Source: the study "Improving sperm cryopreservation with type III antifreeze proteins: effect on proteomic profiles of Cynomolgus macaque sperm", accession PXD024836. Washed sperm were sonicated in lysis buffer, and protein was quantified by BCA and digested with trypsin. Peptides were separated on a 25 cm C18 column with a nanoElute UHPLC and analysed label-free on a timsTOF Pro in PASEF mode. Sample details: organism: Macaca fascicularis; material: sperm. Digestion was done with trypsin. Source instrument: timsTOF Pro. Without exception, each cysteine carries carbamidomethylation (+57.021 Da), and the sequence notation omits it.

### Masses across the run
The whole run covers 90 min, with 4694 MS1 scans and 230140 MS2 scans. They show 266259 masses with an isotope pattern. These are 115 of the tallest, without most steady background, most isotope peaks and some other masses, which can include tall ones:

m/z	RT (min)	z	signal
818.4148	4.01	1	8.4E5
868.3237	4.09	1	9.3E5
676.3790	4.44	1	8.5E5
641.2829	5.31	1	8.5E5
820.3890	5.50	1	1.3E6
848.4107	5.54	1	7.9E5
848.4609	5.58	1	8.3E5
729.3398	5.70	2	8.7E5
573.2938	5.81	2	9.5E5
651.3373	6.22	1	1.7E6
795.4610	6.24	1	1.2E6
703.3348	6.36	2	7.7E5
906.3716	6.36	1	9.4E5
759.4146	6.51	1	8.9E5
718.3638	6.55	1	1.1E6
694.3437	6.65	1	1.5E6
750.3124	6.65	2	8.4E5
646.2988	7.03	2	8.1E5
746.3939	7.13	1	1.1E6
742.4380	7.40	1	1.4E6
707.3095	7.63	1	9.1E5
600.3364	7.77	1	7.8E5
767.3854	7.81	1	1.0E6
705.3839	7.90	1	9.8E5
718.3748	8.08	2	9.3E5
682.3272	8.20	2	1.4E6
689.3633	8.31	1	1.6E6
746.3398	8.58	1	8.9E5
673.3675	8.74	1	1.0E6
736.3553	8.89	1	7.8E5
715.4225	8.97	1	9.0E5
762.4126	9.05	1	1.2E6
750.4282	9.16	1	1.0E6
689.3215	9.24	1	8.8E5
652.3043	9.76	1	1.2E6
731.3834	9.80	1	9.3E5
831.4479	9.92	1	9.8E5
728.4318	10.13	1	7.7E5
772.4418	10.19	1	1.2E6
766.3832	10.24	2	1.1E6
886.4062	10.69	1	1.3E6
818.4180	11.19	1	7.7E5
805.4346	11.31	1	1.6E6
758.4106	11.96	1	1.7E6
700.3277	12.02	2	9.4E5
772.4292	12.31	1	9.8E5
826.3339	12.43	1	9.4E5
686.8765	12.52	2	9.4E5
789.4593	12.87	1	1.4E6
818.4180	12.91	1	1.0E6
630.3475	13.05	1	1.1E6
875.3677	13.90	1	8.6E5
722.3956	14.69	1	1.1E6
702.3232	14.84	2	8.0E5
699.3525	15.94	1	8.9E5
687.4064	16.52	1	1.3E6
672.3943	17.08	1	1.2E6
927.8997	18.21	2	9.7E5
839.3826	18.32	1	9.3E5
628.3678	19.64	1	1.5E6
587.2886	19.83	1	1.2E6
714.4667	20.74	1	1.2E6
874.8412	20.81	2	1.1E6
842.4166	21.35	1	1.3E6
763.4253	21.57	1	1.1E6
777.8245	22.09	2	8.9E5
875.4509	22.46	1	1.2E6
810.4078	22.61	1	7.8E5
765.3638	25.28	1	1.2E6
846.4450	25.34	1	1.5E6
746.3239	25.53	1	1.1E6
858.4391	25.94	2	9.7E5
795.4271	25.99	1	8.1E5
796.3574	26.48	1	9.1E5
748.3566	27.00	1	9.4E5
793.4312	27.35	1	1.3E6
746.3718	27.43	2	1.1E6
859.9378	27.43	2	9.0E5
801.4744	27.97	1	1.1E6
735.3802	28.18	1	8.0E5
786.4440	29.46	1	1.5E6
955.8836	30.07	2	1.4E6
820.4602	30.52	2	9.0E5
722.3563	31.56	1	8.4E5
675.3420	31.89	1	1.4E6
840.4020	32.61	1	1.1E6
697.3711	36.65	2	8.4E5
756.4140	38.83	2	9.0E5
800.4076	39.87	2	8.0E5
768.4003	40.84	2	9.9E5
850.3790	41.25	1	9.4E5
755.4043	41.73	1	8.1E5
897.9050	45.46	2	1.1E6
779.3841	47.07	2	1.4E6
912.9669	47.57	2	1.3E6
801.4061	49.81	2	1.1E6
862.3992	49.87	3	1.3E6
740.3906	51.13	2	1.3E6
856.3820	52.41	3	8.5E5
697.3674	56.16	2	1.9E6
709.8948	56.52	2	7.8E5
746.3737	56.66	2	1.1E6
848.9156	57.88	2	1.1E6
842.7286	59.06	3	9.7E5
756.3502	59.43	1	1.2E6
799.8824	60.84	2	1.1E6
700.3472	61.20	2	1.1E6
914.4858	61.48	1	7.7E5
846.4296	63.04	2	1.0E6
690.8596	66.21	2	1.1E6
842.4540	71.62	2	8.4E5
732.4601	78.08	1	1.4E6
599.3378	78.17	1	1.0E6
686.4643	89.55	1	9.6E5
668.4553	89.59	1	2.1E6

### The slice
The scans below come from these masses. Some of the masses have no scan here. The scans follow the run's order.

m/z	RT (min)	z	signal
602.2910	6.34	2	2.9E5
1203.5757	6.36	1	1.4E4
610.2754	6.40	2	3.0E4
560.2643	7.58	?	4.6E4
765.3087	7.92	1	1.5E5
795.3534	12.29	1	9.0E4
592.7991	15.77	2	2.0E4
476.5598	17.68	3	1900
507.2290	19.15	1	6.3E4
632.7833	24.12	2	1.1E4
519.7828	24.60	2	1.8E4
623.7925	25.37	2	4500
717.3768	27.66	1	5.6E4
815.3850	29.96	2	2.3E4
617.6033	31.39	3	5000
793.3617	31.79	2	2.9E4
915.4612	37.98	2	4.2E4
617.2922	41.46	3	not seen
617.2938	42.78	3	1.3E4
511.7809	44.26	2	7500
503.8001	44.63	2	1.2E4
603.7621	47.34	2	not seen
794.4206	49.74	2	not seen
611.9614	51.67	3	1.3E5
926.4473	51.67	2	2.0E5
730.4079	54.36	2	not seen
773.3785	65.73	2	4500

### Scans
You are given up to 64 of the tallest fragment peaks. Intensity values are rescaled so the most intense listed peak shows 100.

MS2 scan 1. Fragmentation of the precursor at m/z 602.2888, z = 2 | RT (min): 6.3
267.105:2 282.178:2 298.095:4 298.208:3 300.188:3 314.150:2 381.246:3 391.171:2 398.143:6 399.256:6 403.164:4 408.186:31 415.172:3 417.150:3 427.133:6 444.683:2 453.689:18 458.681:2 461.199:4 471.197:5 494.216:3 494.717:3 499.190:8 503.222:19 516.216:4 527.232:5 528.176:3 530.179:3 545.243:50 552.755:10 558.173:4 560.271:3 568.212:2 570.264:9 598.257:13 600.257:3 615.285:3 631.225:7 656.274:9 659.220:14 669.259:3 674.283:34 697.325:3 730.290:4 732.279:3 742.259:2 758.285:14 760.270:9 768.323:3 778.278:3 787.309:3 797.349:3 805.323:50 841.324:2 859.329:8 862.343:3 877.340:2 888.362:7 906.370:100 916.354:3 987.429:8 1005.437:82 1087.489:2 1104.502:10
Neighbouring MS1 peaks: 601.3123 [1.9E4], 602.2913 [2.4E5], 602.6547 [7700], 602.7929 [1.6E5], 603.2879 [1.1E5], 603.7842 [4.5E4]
Candidate: VVVTMEHCTK
Conf.: confident, 99%
Explained peaks:
- int(EH), 267.11
- int(VVT-H2O), 282.18
- int(HC), 298.10
- b3, 298.21
- int(VVT), 300.19
- b4-H2O, 381.25
- int(MEH), 398.14
- b4, 399.26
- y6^2, 403.16
- y3, 408.19
- int(EHC), 427.13
- y7-H2O^2, 444.68
- y7^2, 453.69
- int(VTME), 461.20
- y8-H2O^2, 494.22
- y8-H2O^2 13C, 494.72
- int(TMEH), 499.19
- y8^2, 503.22
- y4-H2O, 527.23
- y4, 545.24
- y9^2, 552.76
- int(MEHC), 558.17
- y5-H2O, 656.27
- y5, 674.28
- y6-H2O, 787.31
- y6, 805.32
- y7-H2O, 888.36
- y7, 906.37
- y8-H2O, 987.43
- y8, 1005.44
- y9, 1104.50

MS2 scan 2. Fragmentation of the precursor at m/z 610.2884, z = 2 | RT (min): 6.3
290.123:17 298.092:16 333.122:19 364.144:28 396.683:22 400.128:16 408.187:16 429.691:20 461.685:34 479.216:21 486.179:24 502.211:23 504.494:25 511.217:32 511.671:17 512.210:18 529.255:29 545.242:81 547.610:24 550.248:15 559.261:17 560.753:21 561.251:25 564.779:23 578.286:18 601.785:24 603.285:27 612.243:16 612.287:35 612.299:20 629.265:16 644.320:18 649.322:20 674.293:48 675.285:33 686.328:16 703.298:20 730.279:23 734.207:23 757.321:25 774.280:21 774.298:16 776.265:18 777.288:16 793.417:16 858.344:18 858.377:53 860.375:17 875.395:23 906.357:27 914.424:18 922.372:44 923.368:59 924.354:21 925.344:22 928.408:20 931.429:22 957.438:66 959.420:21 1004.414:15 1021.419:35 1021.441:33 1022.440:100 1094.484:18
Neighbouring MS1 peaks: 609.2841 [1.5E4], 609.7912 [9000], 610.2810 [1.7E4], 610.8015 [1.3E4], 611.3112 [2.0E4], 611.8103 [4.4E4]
Against scan 1, this peptide measures about 16.00 Da heavier. Recurring here: scan 1's y3, y4 and y5. Shifted by that mass, divided by the ion's charge: scan 1's y7 to 922.37, y7^2 to 461.69, y8 to 1021.44, y8^2 to 511.22, y9^2 to 560.75.
Candidate: VVVTM(+15.99)EHCTK
Conf.: confident, 99%
Explained peaks:
- y3, 408.19
- y7^2, 461.69
- y8-H2O^2, 502.21
- y8^2, 511.22
- y4, 545.24
- y9^2, 560.75
- y9^2 13C, 561.25
- prec-CH4SO^2, 578.29
- prec-NH3^2, 601.79
- y5, 674.29
- y6-CH4SO, 757.32
- y7, 922.37
- y8-CH4SO, 957.44
- y8-NH3, 1004.41
- y8, 1021.44

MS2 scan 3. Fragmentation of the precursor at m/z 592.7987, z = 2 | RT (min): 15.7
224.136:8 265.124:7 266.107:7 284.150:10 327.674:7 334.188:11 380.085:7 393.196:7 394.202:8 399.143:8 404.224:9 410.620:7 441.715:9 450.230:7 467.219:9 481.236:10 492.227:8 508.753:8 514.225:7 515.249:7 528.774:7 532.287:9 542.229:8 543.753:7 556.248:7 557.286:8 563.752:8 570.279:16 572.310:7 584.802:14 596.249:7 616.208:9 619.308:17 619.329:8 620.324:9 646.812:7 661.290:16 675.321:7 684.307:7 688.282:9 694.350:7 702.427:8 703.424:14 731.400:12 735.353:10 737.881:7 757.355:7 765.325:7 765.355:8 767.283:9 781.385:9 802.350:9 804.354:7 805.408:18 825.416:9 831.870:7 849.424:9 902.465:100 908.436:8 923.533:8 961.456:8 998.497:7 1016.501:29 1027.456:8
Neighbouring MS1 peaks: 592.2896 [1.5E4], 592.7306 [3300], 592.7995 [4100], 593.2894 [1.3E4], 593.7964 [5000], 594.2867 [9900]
Candidate: APNPSVSQAWK
Conf.: confident, 99%
Explained peaks:
- b3-H2O, 265.12
- b3-NH3, 266.11
- y7-H2O^2, 394.20
- y3, 404.22
- b5, 467.22
- y9^2, 508.75
- y4-NH3, 515.25
- y4, 532.29
- y10^2, 557.29
- int(PSVSQA), 570.28
- y5, 619.33
- b8, 781.39
- y7, 805.41
- y8, 902.47
- y9-H2O, 998.50
- y9, 1016.50

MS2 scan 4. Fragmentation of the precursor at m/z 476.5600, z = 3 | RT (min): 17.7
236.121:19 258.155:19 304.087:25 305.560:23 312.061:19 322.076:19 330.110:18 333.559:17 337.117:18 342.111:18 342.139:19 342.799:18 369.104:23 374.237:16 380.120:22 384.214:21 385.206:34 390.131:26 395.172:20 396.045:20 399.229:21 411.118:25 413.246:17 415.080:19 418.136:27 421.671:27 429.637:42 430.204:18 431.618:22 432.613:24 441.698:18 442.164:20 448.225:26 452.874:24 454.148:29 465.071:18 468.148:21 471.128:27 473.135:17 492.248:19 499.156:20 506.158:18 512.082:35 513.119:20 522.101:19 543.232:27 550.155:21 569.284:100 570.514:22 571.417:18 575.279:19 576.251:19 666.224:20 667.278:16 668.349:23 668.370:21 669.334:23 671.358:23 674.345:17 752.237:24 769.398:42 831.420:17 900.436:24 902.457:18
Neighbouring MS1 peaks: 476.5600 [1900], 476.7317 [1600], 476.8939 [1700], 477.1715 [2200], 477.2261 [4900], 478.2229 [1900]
Candidate: LQNDGMTVWHAR
Conf.: fairly confident, 90%
Explained peaks:
- y6^2, 385.21
- y4, 569.28
- y5, 668.35
- y6, 769.40
- y7, 900.44

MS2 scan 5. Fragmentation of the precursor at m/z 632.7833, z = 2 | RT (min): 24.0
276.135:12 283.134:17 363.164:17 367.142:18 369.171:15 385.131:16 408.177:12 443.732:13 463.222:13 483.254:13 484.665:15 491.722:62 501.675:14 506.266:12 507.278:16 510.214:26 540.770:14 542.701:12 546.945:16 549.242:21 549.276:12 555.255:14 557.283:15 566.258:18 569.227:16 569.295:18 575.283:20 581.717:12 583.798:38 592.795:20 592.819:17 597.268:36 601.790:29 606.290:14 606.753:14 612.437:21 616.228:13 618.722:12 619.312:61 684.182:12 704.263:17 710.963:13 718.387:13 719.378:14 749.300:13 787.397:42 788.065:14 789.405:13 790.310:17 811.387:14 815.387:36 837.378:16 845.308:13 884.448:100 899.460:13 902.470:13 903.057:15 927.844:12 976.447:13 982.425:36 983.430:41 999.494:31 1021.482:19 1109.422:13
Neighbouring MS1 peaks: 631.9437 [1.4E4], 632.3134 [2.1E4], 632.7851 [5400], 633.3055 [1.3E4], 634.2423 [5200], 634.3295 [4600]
Candidate: APNPS(+79.97)VSQAWK
Conf.: confident, 98%
Explained peaks:
- b3, 283.13
- b4-NH3, 363.16
- y8^2, 491.72
- prec-H3PO4^2, 583.80
- y10^2, 597.27
- y5, 619.31
- y6, 718.39
- y7-H3PO4, 787.40
- y8-H3PO4, 884.45
- y8, 982.43
- y8 13C, 983.43

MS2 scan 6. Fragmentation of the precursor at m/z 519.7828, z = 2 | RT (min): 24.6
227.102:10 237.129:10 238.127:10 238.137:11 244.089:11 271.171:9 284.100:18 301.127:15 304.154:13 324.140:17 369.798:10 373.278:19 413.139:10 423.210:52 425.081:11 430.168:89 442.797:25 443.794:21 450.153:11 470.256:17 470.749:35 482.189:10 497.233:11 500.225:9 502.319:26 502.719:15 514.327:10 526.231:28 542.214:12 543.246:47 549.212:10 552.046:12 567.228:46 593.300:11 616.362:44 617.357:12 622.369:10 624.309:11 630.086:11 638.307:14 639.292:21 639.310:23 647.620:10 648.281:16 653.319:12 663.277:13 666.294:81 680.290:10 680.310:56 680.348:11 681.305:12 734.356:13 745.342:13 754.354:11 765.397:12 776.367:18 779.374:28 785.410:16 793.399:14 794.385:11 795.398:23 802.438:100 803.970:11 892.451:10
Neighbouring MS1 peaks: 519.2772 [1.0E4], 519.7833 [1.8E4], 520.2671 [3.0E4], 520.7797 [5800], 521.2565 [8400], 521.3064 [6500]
Candidate: VHWNELIK
Conf.: confident, 99%
Explained peaks:
- y3, 373.28
- b3, 423.21
- int(WNE), 430.17
- y7^2, 470.26
- y4, 502.32
- int(HWNE), 567.23
- y5, 616.36
- b5-H2O, 648.28
- b5, 666.29
- b6, 779.37
- y6-NH3, 785.41
- y6, 802.44

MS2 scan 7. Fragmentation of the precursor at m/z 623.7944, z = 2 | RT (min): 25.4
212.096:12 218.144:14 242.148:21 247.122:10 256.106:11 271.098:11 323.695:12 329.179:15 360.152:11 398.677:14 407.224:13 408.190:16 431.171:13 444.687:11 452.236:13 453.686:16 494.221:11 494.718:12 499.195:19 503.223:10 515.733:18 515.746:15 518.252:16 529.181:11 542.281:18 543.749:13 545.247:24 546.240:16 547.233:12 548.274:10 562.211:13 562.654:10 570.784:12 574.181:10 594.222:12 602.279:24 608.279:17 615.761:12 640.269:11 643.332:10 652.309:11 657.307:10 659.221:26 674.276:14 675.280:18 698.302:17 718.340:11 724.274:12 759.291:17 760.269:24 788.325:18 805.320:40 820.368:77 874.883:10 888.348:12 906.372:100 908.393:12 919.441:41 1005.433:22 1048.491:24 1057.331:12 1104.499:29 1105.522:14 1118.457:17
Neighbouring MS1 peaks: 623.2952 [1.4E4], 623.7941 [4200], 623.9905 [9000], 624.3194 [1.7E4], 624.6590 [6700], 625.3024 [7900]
Compared with scan 1, the neutral mass is about 43.01 Da heavier. Recurring here: scan 1's y4, y5, y6, y7, y7^2, y8, y8^2 and y9.
Candidate: (+43.01)-VVVTMEHCTK
Conf.: fairly confident, 85%
Next best: something unlisted (doubtful, 15%)
Explained peaks:
- b2, 242.15
- y3, 408.19
- y7-H2O^2, 444.69
- y7^2, 453.69
- y8-H2O^2, 494.22
- y8-NH3^2, 494.72
- int(TMEH), 499.20
- y8^2, 503.22
- y9-H2O^2, 543.75
- y4, 545.25
- y5, 674.28
- y6, 805.32
- y7-H2O, 888.35
- y7, 906.37
- y8, 1005.43
- y9, 1104.50

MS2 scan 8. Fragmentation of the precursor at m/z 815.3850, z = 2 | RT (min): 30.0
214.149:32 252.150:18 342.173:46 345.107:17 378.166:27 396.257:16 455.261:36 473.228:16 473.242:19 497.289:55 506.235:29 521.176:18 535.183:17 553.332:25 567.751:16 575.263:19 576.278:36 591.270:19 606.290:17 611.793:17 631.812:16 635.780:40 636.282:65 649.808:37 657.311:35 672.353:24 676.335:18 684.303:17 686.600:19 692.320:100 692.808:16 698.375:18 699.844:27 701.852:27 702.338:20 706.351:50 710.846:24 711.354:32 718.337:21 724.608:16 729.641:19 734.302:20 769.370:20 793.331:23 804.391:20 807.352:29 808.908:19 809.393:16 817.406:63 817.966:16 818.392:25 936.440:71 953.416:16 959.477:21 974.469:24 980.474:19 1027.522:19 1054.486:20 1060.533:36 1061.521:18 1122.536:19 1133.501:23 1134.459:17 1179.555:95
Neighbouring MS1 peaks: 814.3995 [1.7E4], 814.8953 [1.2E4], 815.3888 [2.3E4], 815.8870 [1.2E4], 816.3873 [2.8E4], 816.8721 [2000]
Candidate: FVIHCNSPVWGADK
Conf.: tentative, 50%
Next best: something unlisted (tentative, 50%)
Explained peaks:
- b4, 497.29
- y5, 576.28
- b10-H2O^2, 611.79
- y11^2, 635.78
- b5, 657.31
- y12^2, 692.32
- y10, 1133.50

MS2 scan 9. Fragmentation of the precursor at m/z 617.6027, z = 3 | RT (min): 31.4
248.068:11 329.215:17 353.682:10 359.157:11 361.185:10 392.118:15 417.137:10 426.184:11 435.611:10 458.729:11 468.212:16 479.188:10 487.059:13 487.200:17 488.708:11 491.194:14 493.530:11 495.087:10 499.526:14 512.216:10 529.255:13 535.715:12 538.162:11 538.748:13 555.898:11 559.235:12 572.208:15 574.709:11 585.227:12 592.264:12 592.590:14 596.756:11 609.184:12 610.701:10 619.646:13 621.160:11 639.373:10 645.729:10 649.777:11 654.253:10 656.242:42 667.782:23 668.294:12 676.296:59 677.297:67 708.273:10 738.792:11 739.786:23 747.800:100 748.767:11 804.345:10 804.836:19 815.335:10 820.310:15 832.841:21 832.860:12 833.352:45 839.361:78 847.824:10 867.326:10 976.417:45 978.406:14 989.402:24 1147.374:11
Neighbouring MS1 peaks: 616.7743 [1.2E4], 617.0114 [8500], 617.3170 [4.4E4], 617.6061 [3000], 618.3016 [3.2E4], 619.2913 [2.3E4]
Candidate: SVGICGSDVHYWEEGR
Conf.: confident, 99%
Explained peaks:
- y3, 361.19
- int(YWE), 479.19
- y7^2, 488.71
- y8-H2O^2, 529.26
- y11^2, 667.78
- y5, 676.30
- y12-H2O^2, 738.79
- y12^2, 747.80
- y13^2, 804.35
- y14^2, 832.86
- y6, 839.36
- y7, 976.42

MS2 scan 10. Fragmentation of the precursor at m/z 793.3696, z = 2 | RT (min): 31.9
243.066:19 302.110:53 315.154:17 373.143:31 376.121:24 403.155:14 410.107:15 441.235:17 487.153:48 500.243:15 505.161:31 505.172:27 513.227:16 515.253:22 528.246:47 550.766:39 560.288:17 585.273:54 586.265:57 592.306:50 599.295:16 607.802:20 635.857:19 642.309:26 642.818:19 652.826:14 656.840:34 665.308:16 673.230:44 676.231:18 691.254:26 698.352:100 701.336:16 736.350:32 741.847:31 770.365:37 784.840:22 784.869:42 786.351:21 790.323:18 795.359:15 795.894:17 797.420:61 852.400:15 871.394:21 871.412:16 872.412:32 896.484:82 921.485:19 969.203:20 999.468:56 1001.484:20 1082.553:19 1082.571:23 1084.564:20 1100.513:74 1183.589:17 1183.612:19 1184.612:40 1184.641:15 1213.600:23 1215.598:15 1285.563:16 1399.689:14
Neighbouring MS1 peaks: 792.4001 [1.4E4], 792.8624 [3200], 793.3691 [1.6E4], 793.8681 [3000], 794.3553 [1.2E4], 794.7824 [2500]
Candidate: WDALTQTQAMHQR
Conf.: confident, 99%
Explained peaks:
- b2, 302.11
- b3, 373.14
- y8^2, 500.24
- y9^2, 550.77
- y5, 642.31
- y11^2, 642.82
- y6, 770.37
- prec-NH3^2, 784.87
- y7, 871.41
- y8, 999.47
- y9, 1100.51
- y10, 1213.60
- y12, 1399.69

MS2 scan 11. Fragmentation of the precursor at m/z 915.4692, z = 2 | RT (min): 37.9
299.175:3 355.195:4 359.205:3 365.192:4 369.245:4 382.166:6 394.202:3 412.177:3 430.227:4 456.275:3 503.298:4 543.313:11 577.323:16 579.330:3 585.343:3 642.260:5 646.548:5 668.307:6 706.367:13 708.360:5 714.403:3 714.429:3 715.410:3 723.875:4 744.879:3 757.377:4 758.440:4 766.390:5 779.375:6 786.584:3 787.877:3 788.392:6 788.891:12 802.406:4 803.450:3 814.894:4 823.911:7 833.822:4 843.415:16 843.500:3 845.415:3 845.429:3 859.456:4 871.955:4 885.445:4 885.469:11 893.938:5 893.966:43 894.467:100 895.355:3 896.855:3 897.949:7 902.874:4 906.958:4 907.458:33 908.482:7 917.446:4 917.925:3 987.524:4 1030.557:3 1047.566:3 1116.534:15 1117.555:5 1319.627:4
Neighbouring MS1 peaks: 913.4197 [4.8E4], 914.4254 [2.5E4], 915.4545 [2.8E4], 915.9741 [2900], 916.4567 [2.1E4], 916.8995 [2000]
Candidate: (+43.01)-AIASSLKSWHETLTSR
Conf.: doubtful, 20%
Next best: AIASSLK(+43.01)SWHETLTSR (doubtful, 15%); something unlisted (leaning, 65%)
Too few site-determining ions to place the modification firmly.
Explained peaks, assuming the first:
- b3, 299.18
- y5, 577.32
- y6, 706.37
- b7, 714.40
- y13-H2O^2, 757.38
- y13^2, 766.39
- y7, 843.42
- prec-NH3^2, 906.96
- b9, 987.52
- y9, 1116.53

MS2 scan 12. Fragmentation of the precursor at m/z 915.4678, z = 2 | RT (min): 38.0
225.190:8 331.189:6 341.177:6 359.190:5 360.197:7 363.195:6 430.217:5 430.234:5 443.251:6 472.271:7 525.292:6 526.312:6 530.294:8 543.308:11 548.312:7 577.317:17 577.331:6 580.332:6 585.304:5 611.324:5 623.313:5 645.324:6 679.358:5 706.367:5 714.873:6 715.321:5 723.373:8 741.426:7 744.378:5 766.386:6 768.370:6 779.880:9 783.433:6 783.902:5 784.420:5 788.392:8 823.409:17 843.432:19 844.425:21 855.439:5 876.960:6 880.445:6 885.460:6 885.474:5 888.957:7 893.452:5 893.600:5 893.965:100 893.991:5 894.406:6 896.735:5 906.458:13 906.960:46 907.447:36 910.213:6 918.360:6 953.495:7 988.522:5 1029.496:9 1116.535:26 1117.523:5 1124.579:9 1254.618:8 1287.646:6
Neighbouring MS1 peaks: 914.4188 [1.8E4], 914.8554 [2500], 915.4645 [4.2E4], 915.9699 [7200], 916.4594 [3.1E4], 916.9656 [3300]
Candidate: AIASSLK(+43.01)SWHETLTSR
Conf.: fairly confident, 85%
Next best: something unlisted (doubtful, 15%)
Explained peaks:
- int(IASS), 359.19
- y3, 363.20
- b5, 430.23
- b6-H2O, 525.29
- b6, 543.31
- y5, 577.33
- y6, 706.37
- y12^2, 744.38
- b8-H2O, 783.43
- b8-NH3, 784.42
- y14^2, 823.41
- y7, 843.43
- prec-H2O^2, 906.46
- prec-NH3^2, 906.96
- y8, 1029.50
- y9, 1116.54
- b10, 1124.58
- y10, 1287.65

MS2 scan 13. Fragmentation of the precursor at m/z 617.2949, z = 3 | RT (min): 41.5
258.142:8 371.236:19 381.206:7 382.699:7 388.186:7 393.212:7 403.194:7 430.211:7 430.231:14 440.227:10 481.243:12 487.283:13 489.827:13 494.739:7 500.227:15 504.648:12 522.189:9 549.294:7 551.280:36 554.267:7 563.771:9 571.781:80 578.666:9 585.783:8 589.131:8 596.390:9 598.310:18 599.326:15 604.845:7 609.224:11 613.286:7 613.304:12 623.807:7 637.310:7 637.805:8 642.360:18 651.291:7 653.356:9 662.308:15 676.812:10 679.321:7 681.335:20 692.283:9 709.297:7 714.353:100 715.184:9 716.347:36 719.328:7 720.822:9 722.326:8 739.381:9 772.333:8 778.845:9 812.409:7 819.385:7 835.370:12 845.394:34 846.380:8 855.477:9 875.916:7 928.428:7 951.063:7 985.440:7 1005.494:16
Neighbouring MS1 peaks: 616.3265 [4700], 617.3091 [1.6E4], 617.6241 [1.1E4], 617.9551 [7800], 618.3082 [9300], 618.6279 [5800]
Candidate: TIRPMDMET(-18.01)IEASVM(+15.99)K
Conf.: doubtful, 20%
Next best: TIRPMDME(-18.01)TIEASVM(+15.99)K (doubtful, 10%); TIRPMDMETIE(-18.01)ASVM(+15.99)K (doubtful, 10%); something unlisted (tentative, 60%)
Too few site-determining ions to place the modification firmly.
Explained peaks, assuming the first:
- int(ASV), 258.14
- b3, 371.24
- y3, 393.21
- y8-NH3^2, 430.21
- y5-CH4SO, 487.28
- int(RPMD), 500.23
- y5, 551.28
- b10^2, 585.78
- b5, 599.33
- y6-H2O, 662.31
- b12-H2O^2, 676.81
- b6, 714.35
- b13-NH3^2, 720.82
- b7, 845.39

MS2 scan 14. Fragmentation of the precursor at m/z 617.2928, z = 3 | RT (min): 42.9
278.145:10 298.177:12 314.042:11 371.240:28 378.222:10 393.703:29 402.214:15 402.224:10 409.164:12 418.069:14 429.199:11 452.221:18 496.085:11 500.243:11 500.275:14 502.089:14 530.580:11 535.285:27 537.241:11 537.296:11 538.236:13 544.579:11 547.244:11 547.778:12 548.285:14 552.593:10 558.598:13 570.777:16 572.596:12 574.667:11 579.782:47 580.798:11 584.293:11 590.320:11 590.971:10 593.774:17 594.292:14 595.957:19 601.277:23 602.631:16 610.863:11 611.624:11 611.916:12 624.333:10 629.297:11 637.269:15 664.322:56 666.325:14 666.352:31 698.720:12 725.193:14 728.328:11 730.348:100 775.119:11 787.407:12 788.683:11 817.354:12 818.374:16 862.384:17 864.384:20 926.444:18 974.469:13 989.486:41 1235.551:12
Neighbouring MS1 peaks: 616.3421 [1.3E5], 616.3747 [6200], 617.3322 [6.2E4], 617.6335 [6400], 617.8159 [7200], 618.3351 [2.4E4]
Candidate: TIRPM(+15.99)DMET(-18.01)IEASVMK
Conf.: tentative, 55%
Next best: TIRPM(+15.99)DME(-18.01)TIEASVMK (doubtful, 30%)
Too few site-determining ions to place the modification firmly.
Explained peaks, assuming the first:
- y2, 278.15
- b3, 371.24
- y5, 535.29
- b9^2, 537.24
- b10^2, 593.77
- prec-CH4SO^3, 595.96
- prec-NH3^3, 611.62
- y6, 664.32
- b6-CH4SO, 666.35
- b13-H2O^2, 728.33
- b6, 730.35
- y14^2, 818.37
- y9, 989.49
- y11, 1235.55

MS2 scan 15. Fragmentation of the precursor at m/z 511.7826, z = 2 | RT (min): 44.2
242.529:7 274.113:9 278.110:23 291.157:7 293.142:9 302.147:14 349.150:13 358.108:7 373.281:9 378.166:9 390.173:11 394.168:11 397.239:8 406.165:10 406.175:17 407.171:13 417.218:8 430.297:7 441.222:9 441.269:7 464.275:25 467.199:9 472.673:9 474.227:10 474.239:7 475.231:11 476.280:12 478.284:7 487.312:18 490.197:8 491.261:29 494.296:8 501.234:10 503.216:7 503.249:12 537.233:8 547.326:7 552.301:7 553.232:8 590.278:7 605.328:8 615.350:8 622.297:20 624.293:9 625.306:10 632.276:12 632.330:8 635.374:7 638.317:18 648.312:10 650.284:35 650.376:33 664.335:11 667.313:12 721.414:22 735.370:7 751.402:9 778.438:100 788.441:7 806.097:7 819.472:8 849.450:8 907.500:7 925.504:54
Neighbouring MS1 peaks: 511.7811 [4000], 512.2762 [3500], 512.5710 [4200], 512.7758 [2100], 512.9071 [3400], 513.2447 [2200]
Candidate: PFGAYGGLLK
Conf.: confident, 99%
Explained peaks:
- int(YGG), 278.11
- b3, 302.15
- y3, 373.28
- y4, 430.30
- y5, 487.31
- b7-H2O, 632.28
- b7, 650.28
- y6, 650.38
- y7, 721.41
- y8, 778.44
- y9, 925.50

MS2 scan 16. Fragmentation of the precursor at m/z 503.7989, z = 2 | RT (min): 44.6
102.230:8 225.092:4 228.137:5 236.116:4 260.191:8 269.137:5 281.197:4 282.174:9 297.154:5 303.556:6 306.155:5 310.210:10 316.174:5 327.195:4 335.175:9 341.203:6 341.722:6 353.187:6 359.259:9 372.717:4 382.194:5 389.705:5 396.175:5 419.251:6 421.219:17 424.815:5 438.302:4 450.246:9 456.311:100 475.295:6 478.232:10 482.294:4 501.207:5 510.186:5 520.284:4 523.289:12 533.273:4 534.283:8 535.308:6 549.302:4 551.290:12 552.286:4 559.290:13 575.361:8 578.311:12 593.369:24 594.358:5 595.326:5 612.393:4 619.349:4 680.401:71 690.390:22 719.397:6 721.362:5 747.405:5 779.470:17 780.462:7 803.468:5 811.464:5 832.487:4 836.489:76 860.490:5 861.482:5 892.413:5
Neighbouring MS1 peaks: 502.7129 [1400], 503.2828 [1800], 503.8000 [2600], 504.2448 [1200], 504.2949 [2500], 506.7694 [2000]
Candidate: GLGVSHPVLK
Conf.: confident, 99%
Explained peaks:
- y2, 260.19
- int(PVL), 310.21
- b4, 327.20
- y3, 359.26
- y4-H2O, 438.30
- y4, 456.31
- y9^2, 475.30
- a6, 523.29
- b6-H2O, 533.27
- b6, 551.29
- y5, 593.37
- y6, 680.40
- b8, 747.41
- y7, 779.47
- y8, 836.49
- b9, 860.49

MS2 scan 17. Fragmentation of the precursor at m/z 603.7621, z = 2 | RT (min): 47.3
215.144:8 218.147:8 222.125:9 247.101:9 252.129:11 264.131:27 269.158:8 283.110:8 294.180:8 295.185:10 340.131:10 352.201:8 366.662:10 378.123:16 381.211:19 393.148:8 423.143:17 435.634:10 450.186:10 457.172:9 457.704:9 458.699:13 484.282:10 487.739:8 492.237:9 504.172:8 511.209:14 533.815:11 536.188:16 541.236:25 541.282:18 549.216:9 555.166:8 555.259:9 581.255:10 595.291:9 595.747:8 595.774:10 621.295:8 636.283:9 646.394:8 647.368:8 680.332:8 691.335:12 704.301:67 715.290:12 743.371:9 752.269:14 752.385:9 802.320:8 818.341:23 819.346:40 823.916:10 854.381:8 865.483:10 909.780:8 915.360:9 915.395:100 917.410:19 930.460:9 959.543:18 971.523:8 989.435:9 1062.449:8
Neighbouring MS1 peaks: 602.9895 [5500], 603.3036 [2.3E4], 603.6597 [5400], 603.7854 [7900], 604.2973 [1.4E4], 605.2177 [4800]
Candidate: QYPNYCSFK
Conf.: confident, 99%
Explained peaks:
- a2, 264.13
- y2, 294.18
- y3, 381.21
- y4, 541.24
- y5, 704.30
- y6, 818.34
- y7, 915.40

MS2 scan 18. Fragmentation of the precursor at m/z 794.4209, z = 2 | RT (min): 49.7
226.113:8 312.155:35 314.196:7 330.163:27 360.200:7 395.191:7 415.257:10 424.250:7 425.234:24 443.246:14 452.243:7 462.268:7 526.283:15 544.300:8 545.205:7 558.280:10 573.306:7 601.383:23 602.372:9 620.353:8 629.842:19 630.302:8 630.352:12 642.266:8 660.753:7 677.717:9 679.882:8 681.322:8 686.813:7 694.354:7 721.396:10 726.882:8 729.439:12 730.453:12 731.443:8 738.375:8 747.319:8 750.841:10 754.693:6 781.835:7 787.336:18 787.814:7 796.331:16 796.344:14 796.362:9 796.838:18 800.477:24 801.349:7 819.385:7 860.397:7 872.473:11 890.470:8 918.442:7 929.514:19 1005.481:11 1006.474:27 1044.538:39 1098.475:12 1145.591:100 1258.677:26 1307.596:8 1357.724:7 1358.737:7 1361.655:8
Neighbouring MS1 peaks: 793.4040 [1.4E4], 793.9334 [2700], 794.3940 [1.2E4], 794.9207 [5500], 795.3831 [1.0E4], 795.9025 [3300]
Candidate: ETVITDEAQELIVK
Conf.: confident, 99%
Explained peaks:
- b3-H2O, 312.16
- b3, 330.16
- b4-H2O, 425.23
- b4, 443.25
- b5-H2O, 526.28
- b5, 544.30
- y10^2, 573.31
- y5, 601.38
- y11^2, 629.84
- y13-NH3^2, 721.40
- y6, 729.44
- y7, 800.48
- y8, 929.51
- y9, 1044.54
- b10-H2O, 1098.48
- y10, 1145.59
- y11, 1258.68
- y12, 1357.72
- y12 13C, 1358.74

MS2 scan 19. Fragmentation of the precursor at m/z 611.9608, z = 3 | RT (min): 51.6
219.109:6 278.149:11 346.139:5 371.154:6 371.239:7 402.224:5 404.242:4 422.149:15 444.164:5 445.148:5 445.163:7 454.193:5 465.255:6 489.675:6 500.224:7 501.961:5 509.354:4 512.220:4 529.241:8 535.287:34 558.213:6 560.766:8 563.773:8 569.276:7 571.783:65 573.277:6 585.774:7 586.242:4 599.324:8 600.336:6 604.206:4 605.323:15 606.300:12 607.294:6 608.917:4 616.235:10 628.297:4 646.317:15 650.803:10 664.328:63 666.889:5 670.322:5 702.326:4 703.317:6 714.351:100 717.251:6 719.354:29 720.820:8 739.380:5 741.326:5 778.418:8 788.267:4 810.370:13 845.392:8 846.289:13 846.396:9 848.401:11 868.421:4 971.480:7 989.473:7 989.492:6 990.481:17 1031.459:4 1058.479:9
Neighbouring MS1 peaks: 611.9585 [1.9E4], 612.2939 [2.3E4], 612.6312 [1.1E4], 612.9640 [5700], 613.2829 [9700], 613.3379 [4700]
Candidate: TIRPMDMET(-18.01)IEASVMK
Conf.: tentative, 60%
Next best: TIRPMDME(-18.01)TIEASVMK (doubtful, 30%)
Too few site-determining ions to place the modification firmly.
Explained peaks, assuming the first:
- y2, 278.15
- b3, 371.24
- int(RPMD), 500.22
- b9^2, 529.24
- y5, 535.29
- y10^2, 560.77
- b10^2, 585.77
- b5, 599.32
- int(PMDME), 604.21
- prec-NH3^3, 606.30
- y6-H2O, 646.32
- y6, 664.33
- b6, 714.35
- b13-NH3^2, 720.82
- y14^2, 810.37
- b7, 845.39
- b7 13C, 846.40
- y9-H2O, 971.48
- y9, 989.49

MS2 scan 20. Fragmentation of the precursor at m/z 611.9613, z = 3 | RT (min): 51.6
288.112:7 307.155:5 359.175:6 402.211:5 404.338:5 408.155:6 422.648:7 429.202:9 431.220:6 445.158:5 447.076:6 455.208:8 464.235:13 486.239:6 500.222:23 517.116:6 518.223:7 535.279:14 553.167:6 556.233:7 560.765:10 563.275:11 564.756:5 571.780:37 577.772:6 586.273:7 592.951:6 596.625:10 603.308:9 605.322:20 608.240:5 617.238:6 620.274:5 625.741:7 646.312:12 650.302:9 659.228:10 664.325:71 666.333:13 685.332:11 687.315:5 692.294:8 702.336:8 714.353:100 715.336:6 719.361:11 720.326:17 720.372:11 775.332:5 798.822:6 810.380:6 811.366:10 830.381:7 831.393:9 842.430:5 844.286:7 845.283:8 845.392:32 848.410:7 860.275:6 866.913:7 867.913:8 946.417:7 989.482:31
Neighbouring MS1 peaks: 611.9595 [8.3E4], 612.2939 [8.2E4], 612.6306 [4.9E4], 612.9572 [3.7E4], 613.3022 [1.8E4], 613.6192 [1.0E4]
Candidate: TIRPMDMET(-18.01)IEASVMK
Conf.: doubtful, 30%
Next best: TIRPMDME(-18.01)TIEASVMK (doubtful, 5%); something unlisted (leaning, 65%)
Too few site-determining ions to place the modification firmly.
Explained peaks, assuming the first:
- int(ET(-18.01)IE), 455.21
- y9-H2O^2, 486.24
- int(RPMD), 500.22
- y5, 535.28
- y10^2, 560.77
- y6-H2O, 646.31
- b11^2, 650.30
- y6, 664.33
- b6, 714.35
- b13-H2O^2, 720.33
- y14^2, 810.38
- y8-H2O, 842.43
- b7, 845.39
- y15^2, 866.91
- y9, 989.48

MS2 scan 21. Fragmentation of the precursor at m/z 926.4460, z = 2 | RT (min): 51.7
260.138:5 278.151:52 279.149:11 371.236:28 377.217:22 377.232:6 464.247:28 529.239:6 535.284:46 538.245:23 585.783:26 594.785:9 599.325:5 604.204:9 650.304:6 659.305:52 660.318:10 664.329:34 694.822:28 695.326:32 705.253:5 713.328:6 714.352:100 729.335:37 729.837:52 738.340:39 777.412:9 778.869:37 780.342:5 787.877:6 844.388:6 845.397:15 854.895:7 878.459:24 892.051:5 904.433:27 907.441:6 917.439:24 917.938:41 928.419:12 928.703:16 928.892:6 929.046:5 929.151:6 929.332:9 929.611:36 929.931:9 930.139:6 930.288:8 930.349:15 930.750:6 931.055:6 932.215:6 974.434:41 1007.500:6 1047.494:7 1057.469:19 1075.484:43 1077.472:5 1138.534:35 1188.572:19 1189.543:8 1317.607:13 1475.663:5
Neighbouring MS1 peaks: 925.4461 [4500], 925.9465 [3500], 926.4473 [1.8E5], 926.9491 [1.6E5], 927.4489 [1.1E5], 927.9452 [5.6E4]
Candidate: TIRPMDMETIEASVMK
Conf.: confident, 99%
Explained peaks:
- y2-H2O, 260.14
- y2, 278.15
- b3, 371.24
- y3, 377.22
- y4, 464.25
- b9-H2O^2, 529.24
- y5, 535.28
- b9^2, 538.25
- b10-H2O^2, 585.78
- b10^2, 594.79
- b5, 599.33
- int(PMDME), 604.20
- b11-H2O^2, 650.30
- b11^2, 659.31
- y6, 664.33
- b12^2, 694.82
- b12^2 13C, 695.33
- int(PMDMET), 705.25
- b6, 714.35
- b13-H2O^2, 729.34
- b13-NH3^2, 729.84
- b13^2, 738.34
- y7, 777.41
- b14-H2O^2, 778.87
- b14^2, 787.88
- b15-H2O^2, 844.39
- b7, 845.40
- y8, 878.46
- prec-H2O^2, 917.44
- prec-NH3^2, 917.94
- b8, 974.43
- y9, 1007.50
- b9-H2O, 1057.47
- b9, 1075.48
- y10, 1138.53
- b10, 1188.57
- b11, 1317.61
- b13, 1475.66

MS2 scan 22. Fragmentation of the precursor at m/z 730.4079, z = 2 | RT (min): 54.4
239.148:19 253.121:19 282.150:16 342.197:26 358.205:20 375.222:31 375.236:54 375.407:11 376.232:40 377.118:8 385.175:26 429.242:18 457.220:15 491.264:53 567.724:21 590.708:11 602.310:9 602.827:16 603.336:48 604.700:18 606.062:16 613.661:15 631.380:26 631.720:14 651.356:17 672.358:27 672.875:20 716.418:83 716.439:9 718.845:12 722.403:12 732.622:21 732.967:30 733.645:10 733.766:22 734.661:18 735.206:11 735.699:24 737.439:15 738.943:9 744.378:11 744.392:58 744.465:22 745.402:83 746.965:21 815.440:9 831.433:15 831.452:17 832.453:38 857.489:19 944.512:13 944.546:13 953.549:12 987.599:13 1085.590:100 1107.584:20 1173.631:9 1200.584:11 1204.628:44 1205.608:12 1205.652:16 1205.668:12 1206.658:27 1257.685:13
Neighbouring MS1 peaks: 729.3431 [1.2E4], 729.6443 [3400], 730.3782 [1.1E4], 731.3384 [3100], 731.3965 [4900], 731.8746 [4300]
Candidate: VRPYIDLIDSLR
Conf.: confident, 99%
Explained peaks:
- b2-NH3, 239.15
- int(IDL), 342.20
- y3-NH3, 358.21
- y3, 375.24
- b7^2, 429.24
- int(PYIDL), 602.31
- y10^2, 602.83
- y5, 603.34
- y11-NH3^2, 672.36
- y6, 716.44
- b6, 744.39
- y7, 831.45
- b7, 857.49
- y8, 944.55
- b8-NH3, 953.55
- b9, 1085.59
- y9, 1107.58
- y10, 1204.63

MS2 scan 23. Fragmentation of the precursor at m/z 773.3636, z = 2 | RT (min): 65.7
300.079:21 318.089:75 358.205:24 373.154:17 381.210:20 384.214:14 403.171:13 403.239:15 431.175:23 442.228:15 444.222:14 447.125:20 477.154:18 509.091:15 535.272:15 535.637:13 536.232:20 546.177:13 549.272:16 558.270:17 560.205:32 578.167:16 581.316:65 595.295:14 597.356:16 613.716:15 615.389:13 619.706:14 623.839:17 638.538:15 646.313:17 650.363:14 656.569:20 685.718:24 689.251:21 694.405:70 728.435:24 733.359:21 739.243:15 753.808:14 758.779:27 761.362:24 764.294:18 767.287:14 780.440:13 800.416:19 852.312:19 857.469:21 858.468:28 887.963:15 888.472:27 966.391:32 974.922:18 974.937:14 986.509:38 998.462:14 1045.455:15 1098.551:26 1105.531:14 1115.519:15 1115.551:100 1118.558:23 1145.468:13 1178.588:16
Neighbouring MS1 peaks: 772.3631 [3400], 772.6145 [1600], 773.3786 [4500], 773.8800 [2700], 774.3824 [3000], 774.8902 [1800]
Candidate: DSDIEEYLSLAYK
Conf.: confident, 99%
Explained peaks:
- b3-H2O, 300.08
- b3, 318.09
- y3, 381.21
- b4, 431.18
- y9-H2O^2, 549.27
- y5, 581.32
- b6, 689.25
- y6, 694.41
- b7, 852.31
- y7, 857.47
- y8, 986.51
- y9, 1115.55

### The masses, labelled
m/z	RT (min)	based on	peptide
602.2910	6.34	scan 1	VVVTMEHCTK
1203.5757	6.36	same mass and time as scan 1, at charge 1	VVVTMEHCTK
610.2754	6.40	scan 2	VVVTM(+15.99)EHCTK
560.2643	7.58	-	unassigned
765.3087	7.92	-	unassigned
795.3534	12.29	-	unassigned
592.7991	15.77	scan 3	APNPSVSQAWK
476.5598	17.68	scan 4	LQNDGMTVWHAR
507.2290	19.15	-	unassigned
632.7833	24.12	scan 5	APNPS(+79.97)VSQAWK
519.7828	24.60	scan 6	VHWNELIK
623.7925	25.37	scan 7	(+43.01)-VVVTMEHCTK
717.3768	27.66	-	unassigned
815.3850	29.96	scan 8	FVIHCNSPVWGADK (only a guess)
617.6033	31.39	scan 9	SVGICGSDVHYWEEGR
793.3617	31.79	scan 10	WDALTQTQAMHQR
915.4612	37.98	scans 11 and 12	AIASSLK(+43.01)SWHETLTSR
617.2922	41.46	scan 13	TIRPMDMET(-18.01)IEASVM(+15.99)K (only a guess)
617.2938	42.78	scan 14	TIRPM(+15.99)DMET(-18.01)IEASVMK (site uncertain)
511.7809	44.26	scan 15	PFGAYGGLLK
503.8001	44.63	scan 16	GLGVSHPVLK
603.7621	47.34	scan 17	QYPNYCSFK
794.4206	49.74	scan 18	ETVITDEAQELIVK
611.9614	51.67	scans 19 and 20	TIRPMDMET(-18.01)IEASVMK (site uncertain)
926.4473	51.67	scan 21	TIRPMDMETIEASVMK
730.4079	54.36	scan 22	VRPYIDLIDSLR
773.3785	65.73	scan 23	DSDIEEYLSLAYK